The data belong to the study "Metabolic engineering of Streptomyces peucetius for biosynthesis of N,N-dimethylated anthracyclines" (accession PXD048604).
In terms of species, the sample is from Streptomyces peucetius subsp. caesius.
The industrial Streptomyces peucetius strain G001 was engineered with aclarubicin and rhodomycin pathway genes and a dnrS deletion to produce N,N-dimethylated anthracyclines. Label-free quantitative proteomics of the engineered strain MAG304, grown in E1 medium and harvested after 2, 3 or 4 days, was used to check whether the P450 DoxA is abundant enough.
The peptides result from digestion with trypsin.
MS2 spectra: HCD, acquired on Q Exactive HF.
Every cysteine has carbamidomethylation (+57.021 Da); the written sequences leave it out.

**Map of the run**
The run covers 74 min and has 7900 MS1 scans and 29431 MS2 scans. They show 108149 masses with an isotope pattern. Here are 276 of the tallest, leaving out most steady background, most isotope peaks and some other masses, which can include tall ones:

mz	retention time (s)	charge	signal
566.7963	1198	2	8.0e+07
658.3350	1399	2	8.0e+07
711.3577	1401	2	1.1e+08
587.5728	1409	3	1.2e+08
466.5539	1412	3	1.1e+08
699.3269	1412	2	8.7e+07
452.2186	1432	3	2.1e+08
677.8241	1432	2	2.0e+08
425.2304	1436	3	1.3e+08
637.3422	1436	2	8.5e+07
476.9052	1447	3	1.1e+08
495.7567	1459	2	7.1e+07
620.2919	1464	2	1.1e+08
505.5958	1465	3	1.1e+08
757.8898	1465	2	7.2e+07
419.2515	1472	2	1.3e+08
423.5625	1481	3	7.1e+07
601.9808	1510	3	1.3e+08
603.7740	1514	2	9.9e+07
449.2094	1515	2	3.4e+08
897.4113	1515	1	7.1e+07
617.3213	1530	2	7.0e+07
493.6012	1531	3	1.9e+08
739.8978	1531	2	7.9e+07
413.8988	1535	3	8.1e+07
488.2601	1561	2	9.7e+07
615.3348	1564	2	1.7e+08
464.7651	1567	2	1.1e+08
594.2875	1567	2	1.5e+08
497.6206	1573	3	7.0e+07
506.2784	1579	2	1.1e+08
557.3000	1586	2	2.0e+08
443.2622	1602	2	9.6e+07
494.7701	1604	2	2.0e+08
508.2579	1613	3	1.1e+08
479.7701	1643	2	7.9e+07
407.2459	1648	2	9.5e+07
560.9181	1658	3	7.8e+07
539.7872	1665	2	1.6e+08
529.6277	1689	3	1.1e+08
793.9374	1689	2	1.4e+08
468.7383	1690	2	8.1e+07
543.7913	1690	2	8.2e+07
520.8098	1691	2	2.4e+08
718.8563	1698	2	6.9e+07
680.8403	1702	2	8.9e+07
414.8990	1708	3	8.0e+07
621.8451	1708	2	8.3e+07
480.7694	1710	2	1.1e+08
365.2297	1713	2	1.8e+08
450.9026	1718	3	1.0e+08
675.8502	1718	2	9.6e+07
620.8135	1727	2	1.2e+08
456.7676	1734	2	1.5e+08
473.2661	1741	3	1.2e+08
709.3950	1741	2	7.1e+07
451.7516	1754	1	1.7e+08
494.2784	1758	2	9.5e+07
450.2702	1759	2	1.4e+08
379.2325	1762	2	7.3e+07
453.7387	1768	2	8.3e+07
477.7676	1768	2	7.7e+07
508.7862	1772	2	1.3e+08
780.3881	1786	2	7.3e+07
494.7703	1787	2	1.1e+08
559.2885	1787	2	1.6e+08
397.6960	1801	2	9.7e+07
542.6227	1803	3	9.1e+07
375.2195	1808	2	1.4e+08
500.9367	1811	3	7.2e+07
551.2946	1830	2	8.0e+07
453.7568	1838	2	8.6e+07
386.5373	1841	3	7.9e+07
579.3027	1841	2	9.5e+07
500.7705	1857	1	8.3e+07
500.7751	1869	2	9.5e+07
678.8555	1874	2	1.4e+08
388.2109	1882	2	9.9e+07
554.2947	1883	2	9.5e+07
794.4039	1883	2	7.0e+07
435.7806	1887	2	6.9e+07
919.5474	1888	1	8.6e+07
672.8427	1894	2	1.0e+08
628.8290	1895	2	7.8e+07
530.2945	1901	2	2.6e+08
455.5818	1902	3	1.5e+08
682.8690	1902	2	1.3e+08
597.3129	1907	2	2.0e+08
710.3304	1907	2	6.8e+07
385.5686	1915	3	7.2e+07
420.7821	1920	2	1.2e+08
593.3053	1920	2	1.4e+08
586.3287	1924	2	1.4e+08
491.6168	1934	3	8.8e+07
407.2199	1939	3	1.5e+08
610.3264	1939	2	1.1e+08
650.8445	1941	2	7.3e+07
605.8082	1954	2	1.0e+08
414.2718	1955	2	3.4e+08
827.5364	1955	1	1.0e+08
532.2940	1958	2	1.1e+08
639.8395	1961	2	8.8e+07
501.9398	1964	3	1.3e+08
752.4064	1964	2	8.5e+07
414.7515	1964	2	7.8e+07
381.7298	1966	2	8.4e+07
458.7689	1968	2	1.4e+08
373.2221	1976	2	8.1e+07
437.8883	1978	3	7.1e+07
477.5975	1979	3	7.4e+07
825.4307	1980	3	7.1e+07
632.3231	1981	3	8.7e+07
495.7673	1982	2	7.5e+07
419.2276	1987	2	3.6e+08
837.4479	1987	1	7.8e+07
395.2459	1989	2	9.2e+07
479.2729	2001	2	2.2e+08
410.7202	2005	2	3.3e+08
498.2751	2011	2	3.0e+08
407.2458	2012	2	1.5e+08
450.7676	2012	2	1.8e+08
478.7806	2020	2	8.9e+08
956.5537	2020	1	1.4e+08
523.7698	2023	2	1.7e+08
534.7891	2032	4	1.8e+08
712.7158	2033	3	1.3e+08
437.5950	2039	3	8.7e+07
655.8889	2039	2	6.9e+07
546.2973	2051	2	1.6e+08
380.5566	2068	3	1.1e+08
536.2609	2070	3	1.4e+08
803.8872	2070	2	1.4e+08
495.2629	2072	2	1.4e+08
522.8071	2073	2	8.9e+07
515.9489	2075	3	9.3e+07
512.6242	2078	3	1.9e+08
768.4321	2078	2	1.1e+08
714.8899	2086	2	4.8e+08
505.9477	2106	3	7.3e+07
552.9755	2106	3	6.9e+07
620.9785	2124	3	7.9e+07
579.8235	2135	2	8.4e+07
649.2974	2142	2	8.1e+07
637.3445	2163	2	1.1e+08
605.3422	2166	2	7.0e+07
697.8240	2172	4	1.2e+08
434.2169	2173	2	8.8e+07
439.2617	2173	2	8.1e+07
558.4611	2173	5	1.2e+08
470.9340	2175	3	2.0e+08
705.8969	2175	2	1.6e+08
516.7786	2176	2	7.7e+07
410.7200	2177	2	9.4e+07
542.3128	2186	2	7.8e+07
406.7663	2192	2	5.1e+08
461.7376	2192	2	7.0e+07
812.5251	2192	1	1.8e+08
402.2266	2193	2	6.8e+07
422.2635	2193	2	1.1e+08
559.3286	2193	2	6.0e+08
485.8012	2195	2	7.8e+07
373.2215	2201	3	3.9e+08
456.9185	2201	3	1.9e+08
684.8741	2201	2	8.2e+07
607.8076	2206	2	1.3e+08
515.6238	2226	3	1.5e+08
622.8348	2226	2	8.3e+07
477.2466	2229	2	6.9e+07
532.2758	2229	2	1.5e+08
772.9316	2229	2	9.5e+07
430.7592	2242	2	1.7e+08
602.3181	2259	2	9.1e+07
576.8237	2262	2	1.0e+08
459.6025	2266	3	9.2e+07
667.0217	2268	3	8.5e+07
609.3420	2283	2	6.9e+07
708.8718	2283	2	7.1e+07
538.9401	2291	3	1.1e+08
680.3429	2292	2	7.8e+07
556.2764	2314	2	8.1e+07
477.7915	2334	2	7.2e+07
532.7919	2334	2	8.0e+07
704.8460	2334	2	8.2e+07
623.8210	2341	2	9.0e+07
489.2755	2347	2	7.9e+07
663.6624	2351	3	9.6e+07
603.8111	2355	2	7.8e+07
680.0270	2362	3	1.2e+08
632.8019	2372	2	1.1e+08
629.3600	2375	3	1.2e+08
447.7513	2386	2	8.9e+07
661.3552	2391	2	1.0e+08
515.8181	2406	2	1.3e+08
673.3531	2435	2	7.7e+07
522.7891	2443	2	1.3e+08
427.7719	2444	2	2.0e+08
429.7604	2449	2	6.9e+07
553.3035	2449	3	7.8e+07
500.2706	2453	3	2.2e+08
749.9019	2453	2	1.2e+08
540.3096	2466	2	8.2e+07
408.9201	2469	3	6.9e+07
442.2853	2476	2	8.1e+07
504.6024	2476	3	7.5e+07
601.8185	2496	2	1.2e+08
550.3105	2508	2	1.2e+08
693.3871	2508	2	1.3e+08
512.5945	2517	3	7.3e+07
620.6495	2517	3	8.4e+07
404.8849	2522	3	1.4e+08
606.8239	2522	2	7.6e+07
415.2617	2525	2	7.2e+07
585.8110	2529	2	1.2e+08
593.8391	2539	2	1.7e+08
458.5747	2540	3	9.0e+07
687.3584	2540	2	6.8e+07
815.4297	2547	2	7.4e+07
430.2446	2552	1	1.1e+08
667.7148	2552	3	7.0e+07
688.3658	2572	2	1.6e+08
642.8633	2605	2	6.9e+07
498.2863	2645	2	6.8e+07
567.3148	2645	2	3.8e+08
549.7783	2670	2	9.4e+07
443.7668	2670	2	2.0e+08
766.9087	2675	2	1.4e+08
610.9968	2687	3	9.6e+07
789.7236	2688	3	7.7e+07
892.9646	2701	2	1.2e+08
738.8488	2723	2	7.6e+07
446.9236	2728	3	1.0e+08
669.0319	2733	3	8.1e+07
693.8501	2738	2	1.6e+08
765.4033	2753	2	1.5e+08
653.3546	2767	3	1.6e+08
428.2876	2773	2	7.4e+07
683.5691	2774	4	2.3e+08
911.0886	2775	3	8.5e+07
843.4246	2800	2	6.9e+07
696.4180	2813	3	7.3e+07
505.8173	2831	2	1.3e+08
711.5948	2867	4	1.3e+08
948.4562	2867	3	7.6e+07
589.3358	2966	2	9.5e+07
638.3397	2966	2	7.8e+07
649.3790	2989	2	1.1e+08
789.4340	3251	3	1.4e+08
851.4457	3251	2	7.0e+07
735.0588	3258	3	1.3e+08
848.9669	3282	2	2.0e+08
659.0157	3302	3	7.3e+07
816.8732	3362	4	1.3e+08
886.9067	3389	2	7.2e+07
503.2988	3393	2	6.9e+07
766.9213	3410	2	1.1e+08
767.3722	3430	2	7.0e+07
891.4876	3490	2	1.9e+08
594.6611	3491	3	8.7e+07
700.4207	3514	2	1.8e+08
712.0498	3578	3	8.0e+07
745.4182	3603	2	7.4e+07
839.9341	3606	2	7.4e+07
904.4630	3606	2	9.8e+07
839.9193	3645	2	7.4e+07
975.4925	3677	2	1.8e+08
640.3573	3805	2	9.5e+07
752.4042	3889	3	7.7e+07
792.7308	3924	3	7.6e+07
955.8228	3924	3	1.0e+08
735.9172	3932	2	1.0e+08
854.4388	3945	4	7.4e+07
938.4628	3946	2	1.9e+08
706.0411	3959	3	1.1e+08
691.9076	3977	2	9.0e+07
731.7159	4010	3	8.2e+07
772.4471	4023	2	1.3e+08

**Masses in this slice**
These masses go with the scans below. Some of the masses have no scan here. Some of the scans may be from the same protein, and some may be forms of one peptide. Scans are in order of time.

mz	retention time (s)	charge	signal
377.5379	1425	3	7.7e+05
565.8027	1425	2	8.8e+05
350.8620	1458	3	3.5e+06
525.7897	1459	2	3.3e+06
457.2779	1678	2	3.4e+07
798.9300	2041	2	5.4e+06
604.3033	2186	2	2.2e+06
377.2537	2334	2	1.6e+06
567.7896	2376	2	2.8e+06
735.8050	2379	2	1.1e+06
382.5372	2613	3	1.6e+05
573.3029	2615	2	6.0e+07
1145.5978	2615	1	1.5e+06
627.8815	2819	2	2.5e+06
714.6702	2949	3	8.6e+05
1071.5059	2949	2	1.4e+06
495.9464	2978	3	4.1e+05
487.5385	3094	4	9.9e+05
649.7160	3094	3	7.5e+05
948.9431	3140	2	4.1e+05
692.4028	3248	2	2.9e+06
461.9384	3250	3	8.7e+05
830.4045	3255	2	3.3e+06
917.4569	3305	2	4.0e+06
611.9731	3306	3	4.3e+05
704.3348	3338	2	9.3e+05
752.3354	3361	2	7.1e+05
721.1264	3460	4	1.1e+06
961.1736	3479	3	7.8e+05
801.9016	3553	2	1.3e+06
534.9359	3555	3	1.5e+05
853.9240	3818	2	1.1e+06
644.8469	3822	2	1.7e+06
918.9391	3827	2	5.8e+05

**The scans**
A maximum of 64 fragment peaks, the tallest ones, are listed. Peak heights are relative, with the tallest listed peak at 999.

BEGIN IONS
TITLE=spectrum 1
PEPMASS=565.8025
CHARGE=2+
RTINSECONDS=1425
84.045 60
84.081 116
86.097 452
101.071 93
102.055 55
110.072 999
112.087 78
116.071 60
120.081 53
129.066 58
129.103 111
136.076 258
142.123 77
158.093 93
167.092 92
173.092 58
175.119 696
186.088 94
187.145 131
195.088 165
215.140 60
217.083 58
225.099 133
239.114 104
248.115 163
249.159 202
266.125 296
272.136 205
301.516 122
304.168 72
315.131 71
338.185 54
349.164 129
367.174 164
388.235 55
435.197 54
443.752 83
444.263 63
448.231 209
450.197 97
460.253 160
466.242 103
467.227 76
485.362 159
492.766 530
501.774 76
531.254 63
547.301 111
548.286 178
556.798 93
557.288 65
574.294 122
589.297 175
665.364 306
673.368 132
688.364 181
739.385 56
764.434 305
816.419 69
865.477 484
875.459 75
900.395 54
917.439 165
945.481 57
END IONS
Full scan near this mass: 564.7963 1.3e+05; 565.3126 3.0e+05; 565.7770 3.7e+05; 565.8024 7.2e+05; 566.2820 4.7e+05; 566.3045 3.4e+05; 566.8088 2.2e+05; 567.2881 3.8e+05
Annotation:
imm(E-H2O): 84.045
a2: 101.071
imm(E): 102.055
imm(H): 110.072
imm(R-NH3): 112.087
b2: 129.066
imm(Y): 136.076
y1-NH3: 158.093
internal-GH-CO: 167.092
y1: 175.119
internal-GH: 195.088
internal-HT: 239.114
b3-H2O: 248.115
b3: 266.125
internal-HTV: 338.185
b4-H2O: 349.164
b4: 367.174
b5-H2O: 448.231
y3-NH3: 450.197
b5: 466.242
y3: 467.227
y8-H2O++: 492.766
y8++: 501.774
b6-H2O: 547.301
y4-H2O: 548.286
p-H2O++: 556.798
p-NH3++: 557.288
y5: 665.364
y6: 764.434
y7: 865.477
Leading candidate: AGHTVVVYER (confidence 99%)
Source protein: Glutamate synthase subunit beta (OGH68_08785, A0ABY6I3K6)

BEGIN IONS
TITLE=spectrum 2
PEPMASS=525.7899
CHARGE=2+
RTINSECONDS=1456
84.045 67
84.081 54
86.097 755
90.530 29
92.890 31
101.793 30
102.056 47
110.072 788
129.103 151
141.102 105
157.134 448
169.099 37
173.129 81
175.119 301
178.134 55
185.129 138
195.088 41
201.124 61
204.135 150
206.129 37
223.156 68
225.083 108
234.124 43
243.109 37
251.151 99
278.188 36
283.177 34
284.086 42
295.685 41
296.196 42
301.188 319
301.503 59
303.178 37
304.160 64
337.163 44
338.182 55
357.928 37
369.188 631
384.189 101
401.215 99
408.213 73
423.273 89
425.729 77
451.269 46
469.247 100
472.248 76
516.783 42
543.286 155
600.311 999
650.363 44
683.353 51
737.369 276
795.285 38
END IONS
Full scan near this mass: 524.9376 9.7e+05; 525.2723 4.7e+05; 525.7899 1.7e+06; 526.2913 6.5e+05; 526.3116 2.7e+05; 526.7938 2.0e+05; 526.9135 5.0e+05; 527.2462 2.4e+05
Annotation:
imm(E-H2O): 84.045
imm(L/I): 86.097
imm(E): 102.056
imm(H): 110.072
internal-AP-CO: 141.102
internal-AP: 169.099
a2: 173.129
y1: 175.119
internal-HG: 195.088
b2: 201.124
internal-LH-CO: 223.156
internal-LH: 251.151
b3-H2O: 296.196
y2: 304.160
internal-HGAA: 337.163
internal-SLH: 338.182
y7++: 369.188
y3-NH3: 384.189
y3: 401.215
a4: 423.273
y8++: 425.729
b4: 451.269
y9++: 469.247
y4: 472.248
p-H2O++: 516.783
y5: 543.286
y6: 600.311
b7: 650.363
y7: 737.369
Leading candidate: LSLHGAAPER (confidence 99%)

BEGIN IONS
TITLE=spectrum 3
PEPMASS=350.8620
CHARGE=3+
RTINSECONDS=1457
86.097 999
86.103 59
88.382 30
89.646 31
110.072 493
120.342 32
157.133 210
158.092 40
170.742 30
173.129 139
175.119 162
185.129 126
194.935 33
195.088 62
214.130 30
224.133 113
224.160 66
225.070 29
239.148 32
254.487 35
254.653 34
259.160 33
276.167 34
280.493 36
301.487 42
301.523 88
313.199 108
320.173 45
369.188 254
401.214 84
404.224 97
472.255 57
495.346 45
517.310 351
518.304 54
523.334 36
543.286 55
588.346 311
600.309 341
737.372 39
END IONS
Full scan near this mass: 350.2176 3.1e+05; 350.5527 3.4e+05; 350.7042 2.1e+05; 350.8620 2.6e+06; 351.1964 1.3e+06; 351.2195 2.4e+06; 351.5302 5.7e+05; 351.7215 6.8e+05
Same neutral mass as scan 2, at another charge and at about the same time. Recurring here: scan 2's y1, y3, y4, y5, y6, y7 and y7++.
Annotation:
imm(L/I): 86.097
imm(H): 110.072
y1-NH3: 158.092
a2: 173.129
y1: 175.119
internal-HG: 195.088
y7++: 369.188
y3: 401.214
y4: 472.255
y5: 543.286
y6: 600.309
y7: 737.372
Leading candidate: LSLHGAAPER (confidence 99%)

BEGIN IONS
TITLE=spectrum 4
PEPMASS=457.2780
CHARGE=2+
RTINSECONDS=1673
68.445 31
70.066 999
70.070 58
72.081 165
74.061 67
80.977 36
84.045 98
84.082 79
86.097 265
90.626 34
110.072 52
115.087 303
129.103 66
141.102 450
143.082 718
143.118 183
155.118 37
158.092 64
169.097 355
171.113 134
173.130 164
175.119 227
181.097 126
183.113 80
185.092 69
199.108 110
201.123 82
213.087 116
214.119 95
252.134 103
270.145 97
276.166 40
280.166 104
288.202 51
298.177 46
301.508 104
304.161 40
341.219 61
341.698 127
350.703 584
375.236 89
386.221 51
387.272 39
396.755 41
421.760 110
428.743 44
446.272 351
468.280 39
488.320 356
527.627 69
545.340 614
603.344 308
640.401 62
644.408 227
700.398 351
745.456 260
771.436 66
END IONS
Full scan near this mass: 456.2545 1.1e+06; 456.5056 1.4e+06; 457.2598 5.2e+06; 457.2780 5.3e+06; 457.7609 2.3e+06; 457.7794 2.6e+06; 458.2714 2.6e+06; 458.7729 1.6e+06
Annotation:
imm(P): 70.066
imm(V): 72.081
imm(T): 74.061
a2: 141.102
internal-VA-CO: 143.118
y1-NH3: 158.092
b2: 169.097
internal-VA: 171.113
internal-TV-CO: 173.130
y1: 175.119
internal-PT-H2O: 181.097
internal-TV-H2O: 183.113
internal-PT: 199.108
internal-TV: 201.123
b3-H2O: 252.134
b3: 270.145
internal-PTV-H2O: 280.166
internal-PTV: 298.177
y8++: 421.760
y4: 446.272
b5: 468.280
y5: 545.340
y6: 644.408
y7: 745.456
Leading candidate: APTVVTVAR (confidence 40%) or APVTVTVAR (confidence 30%)
The order of two neighbouring residues is in doubt.

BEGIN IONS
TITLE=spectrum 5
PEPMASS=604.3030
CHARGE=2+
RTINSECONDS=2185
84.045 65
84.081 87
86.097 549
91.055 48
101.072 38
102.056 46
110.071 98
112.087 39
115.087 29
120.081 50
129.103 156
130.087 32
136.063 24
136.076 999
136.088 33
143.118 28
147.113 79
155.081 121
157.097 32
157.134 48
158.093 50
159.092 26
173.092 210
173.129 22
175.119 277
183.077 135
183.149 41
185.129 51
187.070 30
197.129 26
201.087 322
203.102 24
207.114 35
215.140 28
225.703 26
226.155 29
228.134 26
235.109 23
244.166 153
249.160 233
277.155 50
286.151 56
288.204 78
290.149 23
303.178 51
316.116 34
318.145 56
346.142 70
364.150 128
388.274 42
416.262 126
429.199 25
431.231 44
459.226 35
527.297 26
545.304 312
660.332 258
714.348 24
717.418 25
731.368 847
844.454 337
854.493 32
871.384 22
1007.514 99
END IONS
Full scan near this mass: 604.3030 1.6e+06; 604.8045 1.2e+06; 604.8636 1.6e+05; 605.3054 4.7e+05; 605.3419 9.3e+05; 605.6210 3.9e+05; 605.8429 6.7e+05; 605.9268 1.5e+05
Annotation:
imm(E-H2O): 84.045
imm(L/I): 86.097
imm(Q): 101.072
a1: 102.056
imm(R-NH3): 112.087
imm(Y): 136.076
internal-IA-CO: 157.134
y1-NH3: 158.093
a2: 173.092
y1: 175.119
b2-H2O: 183.077
internal-IA: 185.129
internal-AD: 187.070
b2: 201.087
internal-AY-CO: 207.114
internal-AY: 235.109
internal-YI-CO: 249.160
internal-YI: 277.155
y2-NH3: 286.151
y2: 303.178
internal-ADE: 316.116
b3-H2O: 346.142
b3: 364.150
y3: 416.262
internal-IADE: 429.199
b4-H2O: 459.226
y4-H2O: 527.297
y4: 545.304
y5: 660.332
y6-NH3: 714.348
y6: 731.368
y7: 844.454
y8: 1007.514
Leading candidate: EAYIADELQR (confidence 99%)
Source protein: SpoIIE family protein phosphatase (OGH68_23625, A0ABY6IDY9)

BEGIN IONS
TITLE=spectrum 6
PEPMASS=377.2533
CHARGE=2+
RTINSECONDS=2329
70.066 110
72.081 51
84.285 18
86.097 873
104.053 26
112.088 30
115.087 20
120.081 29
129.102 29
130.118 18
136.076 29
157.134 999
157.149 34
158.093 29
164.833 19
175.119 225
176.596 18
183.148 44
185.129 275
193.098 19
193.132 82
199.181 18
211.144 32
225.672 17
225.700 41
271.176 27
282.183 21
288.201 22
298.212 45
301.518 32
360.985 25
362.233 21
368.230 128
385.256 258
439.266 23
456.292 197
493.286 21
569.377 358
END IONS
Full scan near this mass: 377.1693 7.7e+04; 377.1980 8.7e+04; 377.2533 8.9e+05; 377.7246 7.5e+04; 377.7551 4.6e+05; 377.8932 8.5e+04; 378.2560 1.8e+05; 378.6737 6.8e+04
Annotation:
imm(P): 70.066
imm(L/I): 86.097
imm(R-NH3): 112.088
a2: 157.134
y1-NH3: 158.093
y1: 175.119
internal-PL-CO: 183.148
b2: 185.129
internal-PL: 211.144
y2-NH3: 271.176
internal-LAP: 282.183
y2: 288.201
b3: 298.212
y3-NH3: 368.230
y3: 385.256
y4-NH3: 439.266
y4: 456.292
y5: 569.377
Leading candidate: AILAPLR (confidence 98%)
Source protein: SpoIIE family protein phosphatase (OGH68_23625, A0ABY6IDY9)

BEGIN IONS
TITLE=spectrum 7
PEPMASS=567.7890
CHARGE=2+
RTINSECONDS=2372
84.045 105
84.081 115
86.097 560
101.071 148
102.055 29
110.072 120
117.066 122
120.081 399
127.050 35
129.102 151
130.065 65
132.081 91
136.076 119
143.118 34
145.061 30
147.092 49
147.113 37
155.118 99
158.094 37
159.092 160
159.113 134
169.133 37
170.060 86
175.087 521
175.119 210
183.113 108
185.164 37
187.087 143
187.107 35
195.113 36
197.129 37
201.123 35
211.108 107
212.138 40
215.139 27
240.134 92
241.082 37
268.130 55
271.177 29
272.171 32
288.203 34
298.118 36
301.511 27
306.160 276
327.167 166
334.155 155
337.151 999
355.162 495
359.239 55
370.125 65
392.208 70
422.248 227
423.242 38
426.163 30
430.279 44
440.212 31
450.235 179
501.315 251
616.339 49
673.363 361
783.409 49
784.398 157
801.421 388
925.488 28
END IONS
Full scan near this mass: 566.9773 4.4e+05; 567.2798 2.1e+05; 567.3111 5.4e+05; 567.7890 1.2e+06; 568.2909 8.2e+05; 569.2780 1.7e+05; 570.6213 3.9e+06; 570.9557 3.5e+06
Annotation:
imm(Q-NH3): 84.045
imm(L/I): 86.097
imm(Q): 101.071
imm(F): 120.081
y1-NH3: 158.094
imm(W): 159.092
y1: 175.119
y2-NH3: 271.177
y2: 288.203
a2: 306.160
b2: 334.155
y3: 359.239
y8-H2O++: 392.208
y4: 430.279
y5: 501.315
y6: 616.339
y7: 673.363
y8-H2O: 783.409
y8-NH3: 784.398
y8: 801.421
Leading candidate: FWQGDAAALR (confidence 99%)
Source protein: Isoleucine--tRNA ligase (ileS, A0ABY6I3Z1)

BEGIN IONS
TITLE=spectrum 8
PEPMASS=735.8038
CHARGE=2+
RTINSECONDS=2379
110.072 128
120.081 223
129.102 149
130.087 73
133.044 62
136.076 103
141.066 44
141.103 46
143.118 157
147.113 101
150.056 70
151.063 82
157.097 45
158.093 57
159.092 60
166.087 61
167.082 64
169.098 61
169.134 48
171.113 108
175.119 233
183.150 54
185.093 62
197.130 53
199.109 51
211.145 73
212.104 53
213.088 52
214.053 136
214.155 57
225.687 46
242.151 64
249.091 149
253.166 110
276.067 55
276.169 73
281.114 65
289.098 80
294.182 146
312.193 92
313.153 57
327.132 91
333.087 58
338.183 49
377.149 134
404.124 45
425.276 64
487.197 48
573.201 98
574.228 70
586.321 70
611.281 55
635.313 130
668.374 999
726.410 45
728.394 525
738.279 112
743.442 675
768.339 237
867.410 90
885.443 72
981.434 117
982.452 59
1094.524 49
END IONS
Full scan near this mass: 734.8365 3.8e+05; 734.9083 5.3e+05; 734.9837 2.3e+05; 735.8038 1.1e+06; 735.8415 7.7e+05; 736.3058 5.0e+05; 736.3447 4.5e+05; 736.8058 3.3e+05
Annotation: none made
Leading candidate: no confident match

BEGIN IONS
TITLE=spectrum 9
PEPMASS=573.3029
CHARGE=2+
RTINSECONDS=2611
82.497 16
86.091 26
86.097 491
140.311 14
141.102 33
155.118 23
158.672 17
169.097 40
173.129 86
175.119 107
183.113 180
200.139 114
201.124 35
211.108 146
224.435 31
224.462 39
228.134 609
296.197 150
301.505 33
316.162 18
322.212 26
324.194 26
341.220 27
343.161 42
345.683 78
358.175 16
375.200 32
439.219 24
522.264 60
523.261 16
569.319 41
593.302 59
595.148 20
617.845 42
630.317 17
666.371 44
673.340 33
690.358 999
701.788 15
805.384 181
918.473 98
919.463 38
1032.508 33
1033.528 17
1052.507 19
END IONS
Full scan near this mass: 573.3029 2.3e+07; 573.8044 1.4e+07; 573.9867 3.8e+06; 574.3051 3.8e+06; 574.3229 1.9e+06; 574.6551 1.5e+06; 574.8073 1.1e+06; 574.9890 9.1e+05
Annotation:
imm(L/I): 86.097
internal-PA-CO: 141.102
internal-PA: 169.097
y1: 175.119
a2: 200.139
b2-NH3: 211.108
b2: 228.134
b3-NH3: 324.194
b3: 341.220
internal-NID: 343.161
y6++: 345.683
y3-NH3: 358.175
y3: 375.200
b4-NH3: 439.219
y4: 522.264
y5: 593.302
y6-NH3: 673.340
y6: 690.358
y7: 805.384
y8: 918.473
y9: 1032.508
Leading candidate: LNIDPAFAER (confidence 99%)

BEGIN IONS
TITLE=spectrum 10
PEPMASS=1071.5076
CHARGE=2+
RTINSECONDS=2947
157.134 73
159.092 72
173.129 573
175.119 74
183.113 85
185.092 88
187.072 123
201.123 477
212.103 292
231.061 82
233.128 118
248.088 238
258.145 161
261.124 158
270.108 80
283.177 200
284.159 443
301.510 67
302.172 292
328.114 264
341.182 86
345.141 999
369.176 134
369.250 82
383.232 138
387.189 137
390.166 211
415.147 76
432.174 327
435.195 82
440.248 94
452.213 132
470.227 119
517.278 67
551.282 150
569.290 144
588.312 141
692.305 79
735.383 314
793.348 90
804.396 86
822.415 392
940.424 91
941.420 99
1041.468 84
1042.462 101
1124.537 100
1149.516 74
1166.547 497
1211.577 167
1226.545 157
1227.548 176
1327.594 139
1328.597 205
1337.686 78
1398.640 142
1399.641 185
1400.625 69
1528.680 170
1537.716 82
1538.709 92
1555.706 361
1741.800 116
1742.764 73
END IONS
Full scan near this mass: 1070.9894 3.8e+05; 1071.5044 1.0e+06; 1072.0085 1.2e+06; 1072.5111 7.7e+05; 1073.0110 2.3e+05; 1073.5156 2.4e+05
Annotation:
a2: 157.134
imm(W): 159.092
y1: 175.119
y3: 435.195
y6: 692.305
y7: 793.348
y8: 940.424
y17-NH3++: 941.420
y9: 1041.468
y11: 1226.545
y11 13C: 1227.548
y12: 1327.594
y12 13C: 1328.597
y13: 1398.640
y13 13C: 1399.641
Leading candidate: ALGQGWEATGQTFTGAEMER picked at isotope +2 (confidence 90%)
Source protein: Isoleucine--tRNA ligase (ileS, A0ABY6I3Z1)

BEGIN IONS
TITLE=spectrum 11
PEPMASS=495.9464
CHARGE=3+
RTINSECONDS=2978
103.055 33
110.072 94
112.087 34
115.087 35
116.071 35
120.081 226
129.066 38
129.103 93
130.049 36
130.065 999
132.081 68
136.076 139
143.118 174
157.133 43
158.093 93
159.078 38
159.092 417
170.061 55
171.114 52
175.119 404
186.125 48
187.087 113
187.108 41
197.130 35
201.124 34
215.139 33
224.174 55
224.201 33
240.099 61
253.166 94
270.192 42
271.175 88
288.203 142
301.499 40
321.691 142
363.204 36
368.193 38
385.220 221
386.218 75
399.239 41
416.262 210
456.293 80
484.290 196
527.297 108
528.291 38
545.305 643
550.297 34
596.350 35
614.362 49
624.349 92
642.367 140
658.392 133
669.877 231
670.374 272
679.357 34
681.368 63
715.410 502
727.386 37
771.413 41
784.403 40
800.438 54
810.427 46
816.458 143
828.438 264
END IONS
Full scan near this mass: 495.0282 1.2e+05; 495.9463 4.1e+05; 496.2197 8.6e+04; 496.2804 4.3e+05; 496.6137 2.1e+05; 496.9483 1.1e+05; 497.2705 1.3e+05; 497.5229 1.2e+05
Annotation:
imm(R-NH3): 112.087
internal-GI-CO: 143.118
y1-NH3: 158.093
internal-TG: 159.078
imm(W): 159.092
internal-GI: 171.114
y1: 175.119
b2-NH3: 253.166
b2: 270.192
y2-NH3: 271.175
y2: 288.203
b3-NH3: 368.193
b3: 385.220
y3-NH3: 399.239
y3: 416.262
a4: 456.293
b4: 484.290
y4-H2O: 527.297
y4: 545.305
y5: 658.392
b5: 670.374
y6: 715.410
b6: 771.413
a7: 800.438
b7-H2O: 810.427
y7: 816.458
b7: 828.438
Leading candidate: LRDVWTGIEQLR (confidence 99%)
Source protein: SpoIIE family protein phosphatase (OGH68_23625, A0ABY6IDY9)

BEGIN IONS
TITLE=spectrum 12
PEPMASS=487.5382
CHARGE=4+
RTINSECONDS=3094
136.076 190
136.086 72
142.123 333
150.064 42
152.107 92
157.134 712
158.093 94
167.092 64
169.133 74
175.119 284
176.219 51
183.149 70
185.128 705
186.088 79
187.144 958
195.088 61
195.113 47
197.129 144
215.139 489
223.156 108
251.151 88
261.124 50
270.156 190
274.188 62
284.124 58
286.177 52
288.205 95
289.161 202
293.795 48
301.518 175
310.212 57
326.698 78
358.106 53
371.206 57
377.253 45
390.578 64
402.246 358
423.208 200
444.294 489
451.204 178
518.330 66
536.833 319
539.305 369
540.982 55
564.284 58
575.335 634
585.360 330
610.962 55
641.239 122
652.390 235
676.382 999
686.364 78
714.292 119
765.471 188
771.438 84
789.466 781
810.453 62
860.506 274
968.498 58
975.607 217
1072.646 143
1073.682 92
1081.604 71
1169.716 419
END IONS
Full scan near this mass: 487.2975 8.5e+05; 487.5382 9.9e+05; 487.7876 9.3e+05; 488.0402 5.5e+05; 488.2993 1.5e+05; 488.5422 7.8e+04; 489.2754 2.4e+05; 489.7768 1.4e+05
Annotation:
y1-NH3: 158.093
y1: 175.119
a2: 187.144
b2-H2O: 197.129
b2: 215.139
y5++: 270.156
internal-TIA: 286.177
y3: 289.161
b3-H2O: 310.212
y6++: 326.698
y11+++: 390.578
y4: 402.246
internal-PPPIL: 518.330
y10++: 536.833
y5: 539.305
y11++: 585.360
y6: 652.390
y7: 765.471
y16++: 810.453
y9: 975.607
y11: 1169.716
Leading candidate: ITIANAGHPPPILLHLGGR (confidence 99%)
Source protein: SpoIIE family protein phosphatase (OGH68_23625, A0ABY6IDY9)

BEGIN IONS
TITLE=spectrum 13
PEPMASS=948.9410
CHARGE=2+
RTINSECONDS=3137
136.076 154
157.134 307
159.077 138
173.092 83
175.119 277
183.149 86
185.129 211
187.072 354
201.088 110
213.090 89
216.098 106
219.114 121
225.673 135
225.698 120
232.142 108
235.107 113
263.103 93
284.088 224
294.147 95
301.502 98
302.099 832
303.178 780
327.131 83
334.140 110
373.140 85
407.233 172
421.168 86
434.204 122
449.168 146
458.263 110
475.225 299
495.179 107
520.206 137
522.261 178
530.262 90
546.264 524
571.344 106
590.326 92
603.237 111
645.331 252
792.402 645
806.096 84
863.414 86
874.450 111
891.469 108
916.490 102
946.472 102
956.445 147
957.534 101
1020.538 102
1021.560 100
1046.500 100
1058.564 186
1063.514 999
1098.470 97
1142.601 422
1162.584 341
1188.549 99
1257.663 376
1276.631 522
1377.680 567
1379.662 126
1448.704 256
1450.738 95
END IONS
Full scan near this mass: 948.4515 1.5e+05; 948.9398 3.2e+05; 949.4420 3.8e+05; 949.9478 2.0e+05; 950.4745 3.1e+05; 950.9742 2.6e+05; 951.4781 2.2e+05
Annotation:
a2: 159.077
internal-AT: 173.092
y1: 175.119
b2: 187.072
internal-TN: 216.098
internal-FA: 219.114
y2: 232.142
internal-DF-CO: 235.107
internal-DF: 263.103
b3-H2O: 284.088
b3: 302.099
y3: 303.178
internal-ADF: 334.140
internal-FATN: 434.204
b4: 449.168
y5: 475.225
b5: 520.206
y6: 546.264
b6-H2O: 603.237
y7: 645.331
y8: 792.402
y9-NH3: 874.450
y9: 891.469
y11-NH3: 1046.500
y11: 1063.514
y12: 1162.584
y13: 1276.631
y14: 1377.680
y15: 1448.704
Leading candidate: DADFATNVDGVFVAGDAGR (confidence 99%)
Source protein: Glutamate synthase subunit beta (OGH68_08785, A0ABY6I3K6)

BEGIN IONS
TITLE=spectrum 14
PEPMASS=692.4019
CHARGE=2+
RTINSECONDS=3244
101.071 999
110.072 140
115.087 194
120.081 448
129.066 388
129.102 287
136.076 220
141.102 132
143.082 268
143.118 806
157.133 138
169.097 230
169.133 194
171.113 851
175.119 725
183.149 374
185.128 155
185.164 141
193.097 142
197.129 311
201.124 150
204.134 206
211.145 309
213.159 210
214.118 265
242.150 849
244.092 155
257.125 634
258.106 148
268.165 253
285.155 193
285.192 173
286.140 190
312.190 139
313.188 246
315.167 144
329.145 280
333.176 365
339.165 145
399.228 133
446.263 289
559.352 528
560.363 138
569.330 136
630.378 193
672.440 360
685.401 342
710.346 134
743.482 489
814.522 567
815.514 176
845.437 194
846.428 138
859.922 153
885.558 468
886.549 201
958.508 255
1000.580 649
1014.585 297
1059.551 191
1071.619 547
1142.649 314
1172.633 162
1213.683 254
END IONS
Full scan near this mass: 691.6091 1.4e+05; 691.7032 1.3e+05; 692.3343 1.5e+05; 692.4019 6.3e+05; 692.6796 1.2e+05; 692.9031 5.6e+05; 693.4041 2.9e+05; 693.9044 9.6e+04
Annotation:
a2: 143.118
b2: 171.113
y1: 175.119
internal-AAA: 214.118
b3: 242.150
internal-AAD: 258.106
a4: 285.192
b4: 313.188
internal-AAAD: 329.145
y5: 559.352
y6: 672.440
y7: 743.482
y8: 814.522
y9: 885.558
y10: 1000.580
y11: 1071.619
y12: 1142.649
y13: 1213.683
Leading candidate: AVAAADAAALSLALR (confidence 99%)
Source protein: Isoleucine--tRNA ligase (ileS, A0ABY6I3Z1)

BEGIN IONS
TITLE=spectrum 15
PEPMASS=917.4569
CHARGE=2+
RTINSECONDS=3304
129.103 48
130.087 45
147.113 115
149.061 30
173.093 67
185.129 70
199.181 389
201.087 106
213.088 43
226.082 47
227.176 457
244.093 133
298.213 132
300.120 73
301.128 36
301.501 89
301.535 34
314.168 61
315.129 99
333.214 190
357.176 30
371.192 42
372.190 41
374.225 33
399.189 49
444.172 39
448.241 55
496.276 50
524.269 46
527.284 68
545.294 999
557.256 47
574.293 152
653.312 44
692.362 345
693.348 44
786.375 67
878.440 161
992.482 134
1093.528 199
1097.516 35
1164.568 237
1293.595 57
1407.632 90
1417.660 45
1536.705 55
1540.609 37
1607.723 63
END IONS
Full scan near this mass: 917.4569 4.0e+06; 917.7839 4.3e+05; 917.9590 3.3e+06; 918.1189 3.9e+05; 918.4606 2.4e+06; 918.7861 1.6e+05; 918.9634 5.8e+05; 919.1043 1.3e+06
Annotation:
y1-H2O: 129.103
y1-NH3: 130.087
y1: 147.113
internal-AT: 173.093
internal-LA: 185.129
a2: 199.181
internal-AE: 201.087
internal-PD: 213.088
internal-EN-H2O: 226.082
b2: 227.176
internal-EN: 244.093
b3: 298.213
internal-PDS: 300.120
internal-NW: 301.128
internal-LAE: 314.168
internal-AEN: 315.129
y3: 333.214
internal-PDSV: 399.189
internal-AENE: 444.172
y4: 448.241
b5-NH3: 524.269
y5-H2O: 527.284
y5: 545.294
b6-NH3: 653.312
y6: 692.362
y7: 878.440
y8: 992.482
y9: 1093.528
y10: 1164.568
y13: 1536.705
y14: 1607.723
Leading candidate: LLAENEATNWFPDSVK (confidence 99%)
Source protein: Isoleucine--tRNA ligase (ileS, A0ABY6I3Z1)

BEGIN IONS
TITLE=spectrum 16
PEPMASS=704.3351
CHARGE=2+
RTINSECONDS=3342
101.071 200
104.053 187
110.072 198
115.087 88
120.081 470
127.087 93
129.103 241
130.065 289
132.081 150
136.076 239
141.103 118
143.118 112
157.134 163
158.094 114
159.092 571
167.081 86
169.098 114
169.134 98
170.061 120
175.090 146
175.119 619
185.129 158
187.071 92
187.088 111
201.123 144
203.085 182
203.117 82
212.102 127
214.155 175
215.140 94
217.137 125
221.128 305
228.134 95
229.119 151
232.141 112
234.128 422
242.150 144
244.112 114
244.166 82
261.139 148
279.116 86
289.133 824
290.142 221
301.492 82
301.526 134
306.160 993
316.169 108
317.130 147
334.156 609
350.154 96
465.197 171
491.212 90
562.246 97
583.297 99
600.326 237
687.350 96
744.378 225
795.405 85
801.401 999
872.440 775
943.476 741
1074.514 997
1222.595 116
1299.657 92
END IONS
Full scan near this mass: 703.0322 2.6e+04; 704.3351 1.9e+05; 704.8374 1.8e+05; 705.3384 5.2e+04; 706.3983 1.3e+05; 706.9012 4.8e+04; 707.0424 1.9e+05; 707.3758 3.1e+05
Annotation:
imm(M): 104.053
imm(F): 120.081
y1-NH3: 158.094
imm(W): 159.092
internal-MA-CO: 175.090
y1: 175.119
internal-MA: 203.085
internal-FM: 279.116
a2: 306.160
b2: 334.156
internal-FMA: 350.154
b3: 465.197
y5-NH3: 583.297
y5: 600.326
y6: 687.350
y7: 744.378
y8: 801.401
y9: 872.440
y10: 943.476
y11: 1074.514
Leading candidate: WFMAAGGSPWAAR (confidence 99%)
Source protein: Isoleucine--tRNA ligase (ileS, A0ABY6I3Z1)

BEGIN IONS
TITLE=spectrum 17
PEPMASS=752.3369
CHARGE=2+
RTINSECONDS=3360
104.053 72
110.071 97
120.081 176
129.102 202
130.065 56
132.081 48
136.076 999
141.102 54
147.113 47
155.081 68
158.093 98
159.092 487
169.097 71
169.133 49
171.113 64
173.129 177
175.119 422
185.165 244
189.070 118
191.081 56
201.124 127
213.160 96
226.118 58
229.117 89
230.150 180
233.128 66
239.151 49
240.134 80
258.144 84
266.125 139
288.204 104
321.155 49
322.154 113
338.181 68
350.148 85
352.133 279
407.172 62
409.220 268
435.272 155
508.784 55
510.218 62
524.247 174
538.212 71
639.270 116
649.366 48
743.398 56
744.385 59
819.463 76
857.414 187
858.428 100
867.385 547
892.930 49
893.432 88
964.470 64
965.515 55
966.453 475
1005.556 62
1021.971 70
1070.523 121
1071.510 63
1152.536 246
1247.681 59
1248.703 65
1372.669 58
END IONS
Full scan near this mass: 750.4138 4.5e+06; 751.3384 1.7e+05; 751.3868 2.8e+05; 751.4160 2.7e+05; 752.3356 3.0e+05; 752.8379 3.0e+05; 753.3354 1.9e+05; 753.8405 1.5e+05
Annotation:
imm(M): 104.053
imm(Y): 136.076
y1-NH3: 158.093
imm(W): 159.092
y1: 175.119
b2: 189.070
internal-DL-CO: 201.124
internal-DL: 229.117
y2-NH3: 321.155
internal-YW-CO: 322.154
y2: 338.181
internal-YW: 350.148
b3: 352.133
internal-GYW: 407.172
y3: 409.220
a4: 510.218
y4: 524.247
b4: 538.212
y5: 639.270
y7: 867.385
y8: 966.453
y9: 1152.536
Leading candidate: MGYWVDLDDAYR (confidence 99%)
Source protein: Isoleucine--tRNA ligase (ileS, A0ABY6I3Z1)

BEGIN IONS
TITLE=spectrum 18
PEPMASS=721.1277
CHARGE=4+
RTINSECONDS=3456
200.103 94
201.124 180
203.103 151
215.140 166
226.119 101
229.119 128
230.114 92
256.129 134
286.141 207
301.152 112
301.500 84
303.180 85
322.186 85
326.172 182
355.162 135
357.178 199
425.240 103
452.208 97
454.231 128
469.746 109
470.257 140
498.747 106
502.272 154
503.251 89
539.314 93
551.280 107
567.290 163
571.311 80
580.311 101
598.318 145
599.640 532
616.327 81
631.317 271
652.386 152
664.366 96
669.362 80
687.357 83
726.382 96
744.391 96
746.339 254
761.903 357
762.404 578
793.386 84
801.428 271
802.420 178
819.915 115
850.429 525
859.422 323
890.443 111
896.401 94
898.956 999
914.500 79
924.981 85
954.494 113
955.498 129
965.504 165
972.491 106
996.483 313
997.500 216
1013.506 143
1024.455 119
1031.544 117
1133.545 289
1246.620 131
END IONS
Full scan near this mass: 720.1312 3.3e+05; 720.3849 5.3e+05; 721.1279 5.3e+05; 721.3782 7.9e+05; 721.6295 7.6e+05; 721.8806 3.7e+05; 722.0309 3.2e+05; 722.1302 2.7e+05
Annotation:
internal-AQ: 200.103
internal-LD-CO: 201.124
b2: 203.103
internal-TL: 215.140
internal-PQ: 226.119
internal-LD: 229.119
internal-QT: 230.114
b3-H2O: 256.129
internal-GLD: 286.141
internal-TAQ: 301.152
y2: 303.180
internal-DLP: 326.172
internal-PQE: 355.162
internal-QEV: 357.178
internal-PQEV: 454.231
y8++: 498.747
y4: 502.272
b5: 503.251
internal-PPQEV: 551.280
y14+++: 567.290
b6-H2O: 598.318
y15+++: 599.640
b6: 616.327
y5: 631.317
internal-PPQEVL: 664.366
b7-H2O: 669.362
b7: 687.357
b8-H2O: 726.382
b8: 744.391
y6: 746.339
y13-NH3++: 793.386
y14++: 850.429
y7: 859.422
y15-NH3++: 890.443
y15++: 898.956
b10-H2O: 954.494
y16++: 955.498
b10: 972.491
y8: 996.483
y9: 1133.545
y10: 1246.620
Leading candidate: TTAQTLAGLDLPPQEVLHHLDEQAQR (confidence 99%)
Source protein: SpoIIE family protein phosphatase (OGH68_23625, A0ABY6IDY9)

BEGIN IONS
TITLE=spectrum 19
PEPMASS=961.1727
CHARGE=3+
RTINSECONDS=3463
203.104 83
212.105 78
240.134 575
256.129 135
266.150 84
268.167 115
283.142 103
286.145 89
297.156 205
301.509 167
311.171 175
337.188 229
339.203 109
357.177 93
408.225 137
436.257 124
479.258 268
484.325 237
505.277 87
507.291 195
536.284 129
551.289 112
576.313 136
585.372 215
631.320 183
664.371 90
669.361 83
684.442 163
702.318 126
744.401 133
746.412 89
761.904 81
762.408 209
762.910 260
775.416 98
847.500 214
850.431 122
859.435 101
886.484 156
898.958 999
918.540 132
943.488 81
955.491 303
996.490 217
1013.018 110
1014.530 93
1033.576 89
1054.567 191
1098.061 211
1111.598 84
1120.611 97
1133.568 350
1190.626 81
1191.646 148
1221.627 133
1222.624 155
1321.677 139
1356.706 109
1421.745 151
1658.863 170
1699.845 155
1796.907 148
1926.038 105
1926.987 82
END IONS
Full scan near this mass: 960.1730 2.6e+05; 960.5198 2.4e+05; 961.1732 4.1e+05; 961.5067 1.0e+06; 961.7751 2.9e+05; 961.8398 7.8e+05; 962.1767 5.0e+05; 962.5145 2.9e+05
Same neutral mass as scan 18, at another charge and at about the same time. Shared peaks include scan 18's b2, b8, y5, y7, y8, y14++, y15++ and y16++.
Annotation:
b2: 203.104
b3-H2O: 256.129
internal-QEV: 357.177
internal-LPPQ: 436.257
y5: 631.320
internal-PPQEVL: 664.371
b7-H2O: 669.361
b8: 744.401
y14++: 850.431
y7: 859.435
y15++: 898.958
b18++: 943.488
y16++: 955.491
y8: 996.490
y17++: 1013.018
y19++: 1098.061
y20++: 1133.568
b22++: 1190.626
y14: 1699.845
y15: 1796.907
Leading candidate: TTAQTLAGLDLPPQEVLHHLDEQAQR (confidence 90%)
Source protein: SpoIIE family protein phosphatase (OGH68_23625, A0ABY6IDY9)

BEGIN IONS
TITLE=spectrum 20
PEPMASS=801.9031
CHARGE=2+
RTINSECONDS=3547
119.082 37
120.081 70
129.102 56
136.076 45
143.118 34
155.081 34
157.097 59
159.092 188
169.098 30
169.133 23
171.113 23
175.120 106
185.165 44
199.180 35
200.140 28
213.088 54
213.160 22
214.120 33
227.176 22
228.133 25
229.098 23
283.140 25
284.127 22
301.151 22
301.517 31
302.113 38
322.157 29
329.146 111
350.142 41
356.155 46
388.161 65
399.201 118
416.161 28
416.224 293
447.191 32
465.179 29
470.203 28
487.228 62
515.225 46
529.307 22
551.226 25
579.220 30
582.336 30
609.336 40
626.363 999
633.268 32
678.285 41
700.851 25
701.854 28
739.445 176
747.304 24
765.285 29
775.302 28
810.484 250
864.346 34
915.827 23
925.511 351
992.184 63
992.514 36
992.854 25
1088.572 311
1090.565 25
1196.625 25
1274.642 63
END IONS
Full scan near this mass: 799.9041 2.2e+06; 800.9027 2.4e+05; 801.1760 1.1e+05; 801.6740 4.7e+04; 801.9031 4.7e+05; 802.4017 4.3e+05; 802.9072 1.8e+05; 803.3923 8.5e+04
Annotation:
a2: 129.102
imm(Y): 136.076
internal-PG: 155.081
b2: 157.097
imm(W): 159.092
y1: 175.120
b3: 214.120
a4: 301.151
internal-DW: 302.113
b4: 329.146
y4-NH3: 399.201
y4: 416.224
internal-DWY: 465.179
a5: 487.228
b5: 515.225
y5: 529.307
y6-NH3: 609.336
y6: 626.363
b6: 678.285
y7: 739.445
b7-H2O: 775.302
y8: 810.484
b8: 864.346
y9: 925.511
y10: 1088.572
y11: 1274.642
Leading candidate: VGGDWYDAIPLPGSR (confidence 99%)
Source protein: SpoIIE family protein phosphatase (OGH68_23625, A0ABY6IDY9)

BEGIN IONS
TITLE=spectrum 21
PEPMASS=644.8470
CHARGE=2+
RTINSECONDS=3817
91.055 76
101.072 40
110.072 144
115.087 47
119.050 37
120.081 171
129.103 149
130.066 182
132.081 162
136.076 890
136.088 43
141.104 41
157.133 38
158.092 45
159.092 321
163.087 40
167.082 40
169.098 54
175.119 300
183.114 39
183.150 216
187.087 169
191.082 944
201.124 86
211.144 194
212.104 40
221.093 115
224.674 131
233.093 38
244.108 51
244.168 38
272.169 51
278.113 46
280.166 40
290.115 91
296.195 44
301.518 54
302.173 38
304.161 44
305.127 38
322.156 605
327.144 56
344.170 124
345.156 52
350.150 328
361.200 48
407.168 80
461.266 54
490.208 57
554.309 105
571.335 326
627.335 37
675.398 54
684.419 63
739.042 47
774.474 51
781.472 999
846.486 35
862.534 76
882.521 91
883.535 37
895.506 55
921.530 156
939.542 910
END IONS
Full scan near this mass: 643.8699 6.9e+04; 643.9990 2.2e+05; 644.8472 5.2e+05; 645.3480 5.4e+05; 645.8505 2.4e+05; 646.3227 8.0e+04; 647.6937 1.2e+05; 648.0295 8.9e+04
Annotation:
imm(Y): 136.076
y1-NH3: 158.092
imm(W): 159.092
y1: 175.119
internal-PL-CO: 183.150
internal-PL: 211.144
internal-WG: 244.108
a2: 322.156
internal-WGT-H2O: 327.144
y2-NH3: 344.170
internal-WGT: 345.156
b2: 350.150
y2: 361.200
b3: 407.168
y8-H2O++: 461.266
b4-H2O: 490.208
y4-NH3: 554.309
y4: 571.335
y5: 684.419
y6: 781.472
y7: 882.521
y8-H2O: 921.530
y8: 939.542
Leading candidate: YWGTPLPIWR (confidence 99%)
Source protein: Isoleucine--tRNA ligase (ileS, A0ABY6I3Z1)

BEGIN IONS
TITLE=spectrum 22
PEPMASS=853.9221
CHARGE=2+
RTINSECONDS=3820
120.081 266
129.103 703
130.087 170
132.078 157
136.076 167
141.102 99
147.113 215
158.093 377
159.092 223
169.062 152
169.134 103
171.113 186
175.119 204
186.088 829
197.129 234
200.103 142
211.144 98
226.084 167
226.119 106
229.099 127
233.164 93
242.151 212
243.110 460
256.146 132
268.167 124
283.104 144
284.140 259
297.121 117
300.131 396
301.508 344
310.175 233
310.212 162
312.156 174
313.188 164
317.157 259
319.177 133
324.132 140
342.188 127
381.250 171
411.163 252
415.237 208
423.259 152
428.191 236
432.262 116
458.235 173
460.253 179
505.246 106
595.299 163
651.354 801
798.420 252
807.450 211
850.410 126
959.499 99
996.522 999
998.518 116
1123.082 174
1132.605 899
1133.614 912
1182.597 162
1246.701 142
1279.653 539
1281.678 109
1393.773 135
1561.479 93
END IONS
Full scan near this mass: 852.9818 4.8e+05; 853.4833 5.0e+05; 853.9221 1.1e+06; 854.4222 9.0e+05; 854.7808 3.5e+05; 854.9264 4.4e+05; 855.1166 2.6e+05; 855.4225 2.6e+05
Annotation:
imm(F): 120.081
y1-H2O: 129.103
y1-NH3: 130.087
imm(Y): 136.076
y1: 147.113
a2: 158.093
imm(W): 159.092
b2-NH3: 169.062
b2: 186.088
internal-QP: 226.119
internal-PM: 229.099
internal-NQ: 243.110
internal-PW-CO: 256.146
b3-NH3: 283.104
internal-PW: 284.140
b3: 300.131
y2: 310.175
b4-NH3: 411.163
y3: 423.259
b4: 428.191
internal-PMLY: 505.246
y5: 651.354
y6: 798.420
y8: 996.522
y9: 1182.597
y10: 1279.653
Leading candidate: NANQPWPTFPMLYK (confidence 99%)
Source protein: Glutamate synthase subunit beta (OGH68_08785, A0ABY6I3K6)

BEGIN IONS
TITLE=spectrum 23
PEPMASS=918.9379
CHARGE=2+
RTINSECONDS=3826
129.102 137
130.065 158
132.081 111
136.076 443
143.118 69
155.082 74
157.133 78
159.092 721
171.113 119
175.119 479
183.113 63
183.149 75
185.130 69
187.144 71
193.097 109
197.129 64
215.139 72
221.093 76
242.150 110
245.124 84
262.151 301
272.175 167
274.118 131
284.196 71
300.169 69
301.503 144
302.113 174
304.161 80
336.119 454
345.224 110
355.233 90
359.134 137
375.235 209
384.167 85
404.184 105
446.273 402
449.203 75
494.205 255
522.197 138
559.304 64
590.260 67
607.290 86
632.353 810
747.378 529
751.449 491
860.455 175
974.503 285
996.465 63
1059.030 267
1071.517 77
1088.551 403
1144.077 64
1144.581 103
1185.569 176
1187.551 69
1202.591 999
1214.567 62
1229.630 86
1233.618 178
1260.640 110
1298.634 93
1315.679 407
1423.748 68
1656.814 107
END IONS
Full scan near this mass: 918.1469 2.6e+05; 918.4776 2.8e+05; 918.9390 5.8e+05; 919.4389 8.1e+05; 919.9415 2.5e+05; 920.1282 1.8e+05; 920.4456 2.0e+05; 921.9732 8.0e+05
Annotation:
imm(Y): 136.076
internal-AL-CO: 157.133
imm(W): 159.092
y1: 175.119
internal-AL: 185.130
a2: 193.097
b2: 221.093
y2-NH3: 245.124
y2: 262.151
internal-WL-CO: 272.175
internal-DW-CO: 274.118
internal-WL: 300.169
internal-DW: 302.113
b3: 336.119
internal-GDW: 359.134
y3: 375.235
y4: 446.273
a4: 494.205
b4: 522.197
y5: 632.353
y6: 747.378
y7: 860.455
y8: 974.503
y9-NH3: 1071.517
y9: 1088.551
y10-NH3: 1185.569
y10: 1202.591
y11: 1315.679
Leading candidate: YGDWLNNNIDWALSR (confidence 99%)
Source protein: Isoleucine--tRNA ligase (ileS, A0ABY6I3Z1)

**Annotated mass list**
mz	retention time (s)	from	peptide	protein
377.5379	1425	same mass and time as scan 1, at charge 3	AGHTVVVYER	Glutamate synthase subunit beta (A0ABY6I3K6)
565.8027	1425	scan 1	AGHTVVVYER	Glutamate synthase subunit beta (A0ABY6I3K6)
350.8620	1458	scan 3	LSLHGAAPER	-
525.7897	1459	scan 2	LSLHGAAPER	-
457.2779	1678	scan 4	APTVVTVAR (only a guess)	-
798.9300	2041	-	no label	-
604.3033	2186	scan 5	EAYIADELQR	SpoIIE family protein phosphatase (A0ABY6IDY9)
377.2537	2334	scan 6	AILAPLR	SpoIIE family protein phosphatase (A0ABY6IDY9)
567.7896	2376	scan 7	FWQGDAAALR	ileS
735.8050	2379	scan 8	no label	-
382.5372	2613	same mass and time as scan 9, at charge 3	LNIDPAFAER	-
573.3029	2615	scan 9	LNIDPAFAER	-
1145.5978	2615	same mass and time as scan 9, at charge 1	LNIDPAFAER	-
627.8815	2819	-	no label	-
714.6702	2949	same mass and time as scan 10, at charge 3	ALGQGWEATGQTFTGAEMER picked at isotope +2	ileS
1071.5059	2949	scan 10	ALGQGWEATGQTFTGAEMER picked at isotope +2	ileS
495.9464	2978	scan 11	LRDVWTGIEQLR	SpoIIE family protein phosphatase (A0ABY6IDY9)
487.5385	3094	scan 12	ITIANAGHPPPILLHLGGR	SpoIIE family protein phosphatase (A0ABY6IDY9)
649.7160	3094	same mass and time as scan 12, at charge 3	ITIANAGHPPPILLHLGGR	SpoIIE family protein phosphatase (A0ABY6IDY9)
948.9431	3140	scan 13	DADFATNVDGVFVAGDAGR	Glutamate synthase subunit beta (A0ABY6I3K6)
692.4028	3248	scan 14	AVAAADAAALSLALR	ileS
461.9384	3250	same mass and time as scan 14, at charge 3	AVAAADAAALSLALR	ileS
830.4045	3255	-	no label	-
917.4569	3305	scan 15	LLAENEATNWFPDSVK	ileS
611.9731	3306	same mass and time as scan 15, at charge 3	LLAENEATNWFPDSVK	ileS
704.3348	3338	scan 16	WFMAAGGSPWAAR	ileS
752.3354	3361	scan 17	MGYWVDLDDAYR	ileS
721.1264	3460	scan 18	TTAQTLAGLDLPPQEVLHHLDEQAQR	SpoIIE family protein phosphatase (A0ABY6IDY9)
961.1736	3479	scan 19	TTAQTLAGLDLPPQEVLHHLDEQAQR	SpoIIE family protein phosphatase (A0ABY6IDY9)
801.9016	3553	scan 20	VGGDWYDAIPLPGSR	SpoIIE family protein phosphatase (A0ABY6IDY9)
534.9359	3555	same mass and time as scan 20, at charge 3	VGGDWYDAIPLPGSR	SpoIIE family protein phosphatase (A0ABY6IDY9)
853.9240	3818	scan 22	NANQPWPTFPMLYK	Glutamate synthase subunit beta (A0ABY6I3K6)
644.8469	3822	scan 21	YWGTPLPIWR	ileS
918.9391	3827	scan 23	YGDWLNNNIDWALSR	ileS

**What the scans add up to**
- Scans 1, 13 and 22: 3 peptides of Glutamate synthase subunit beta (OGH68_08785, A0ABY6I3K6). These scans cover residues 166-175, 323-336 and 426-444 of its 486 residues.
- Scans 5, 6, 11, 12, 18, 19 and 20: 6 peptides of SpoIIE family protein phosphatase (OGH68_23625, A0ABY6IDY9). These scans cover residues 211-217, 265-274, 302-316, 340-365, 386-404 and 448-459 of its 632 residues.
- Scans 7, 10, 14, 15, 16, 17, 21 and 23: 8 peptides of Isoleucine--tRNA ligase (ileS, A0ABY6I3Z1). These scans cover residues 142-153, 271-290, 423-438, 442-456, 459-468, 623-635, 734-743 and 895-909 of its 1045 residues.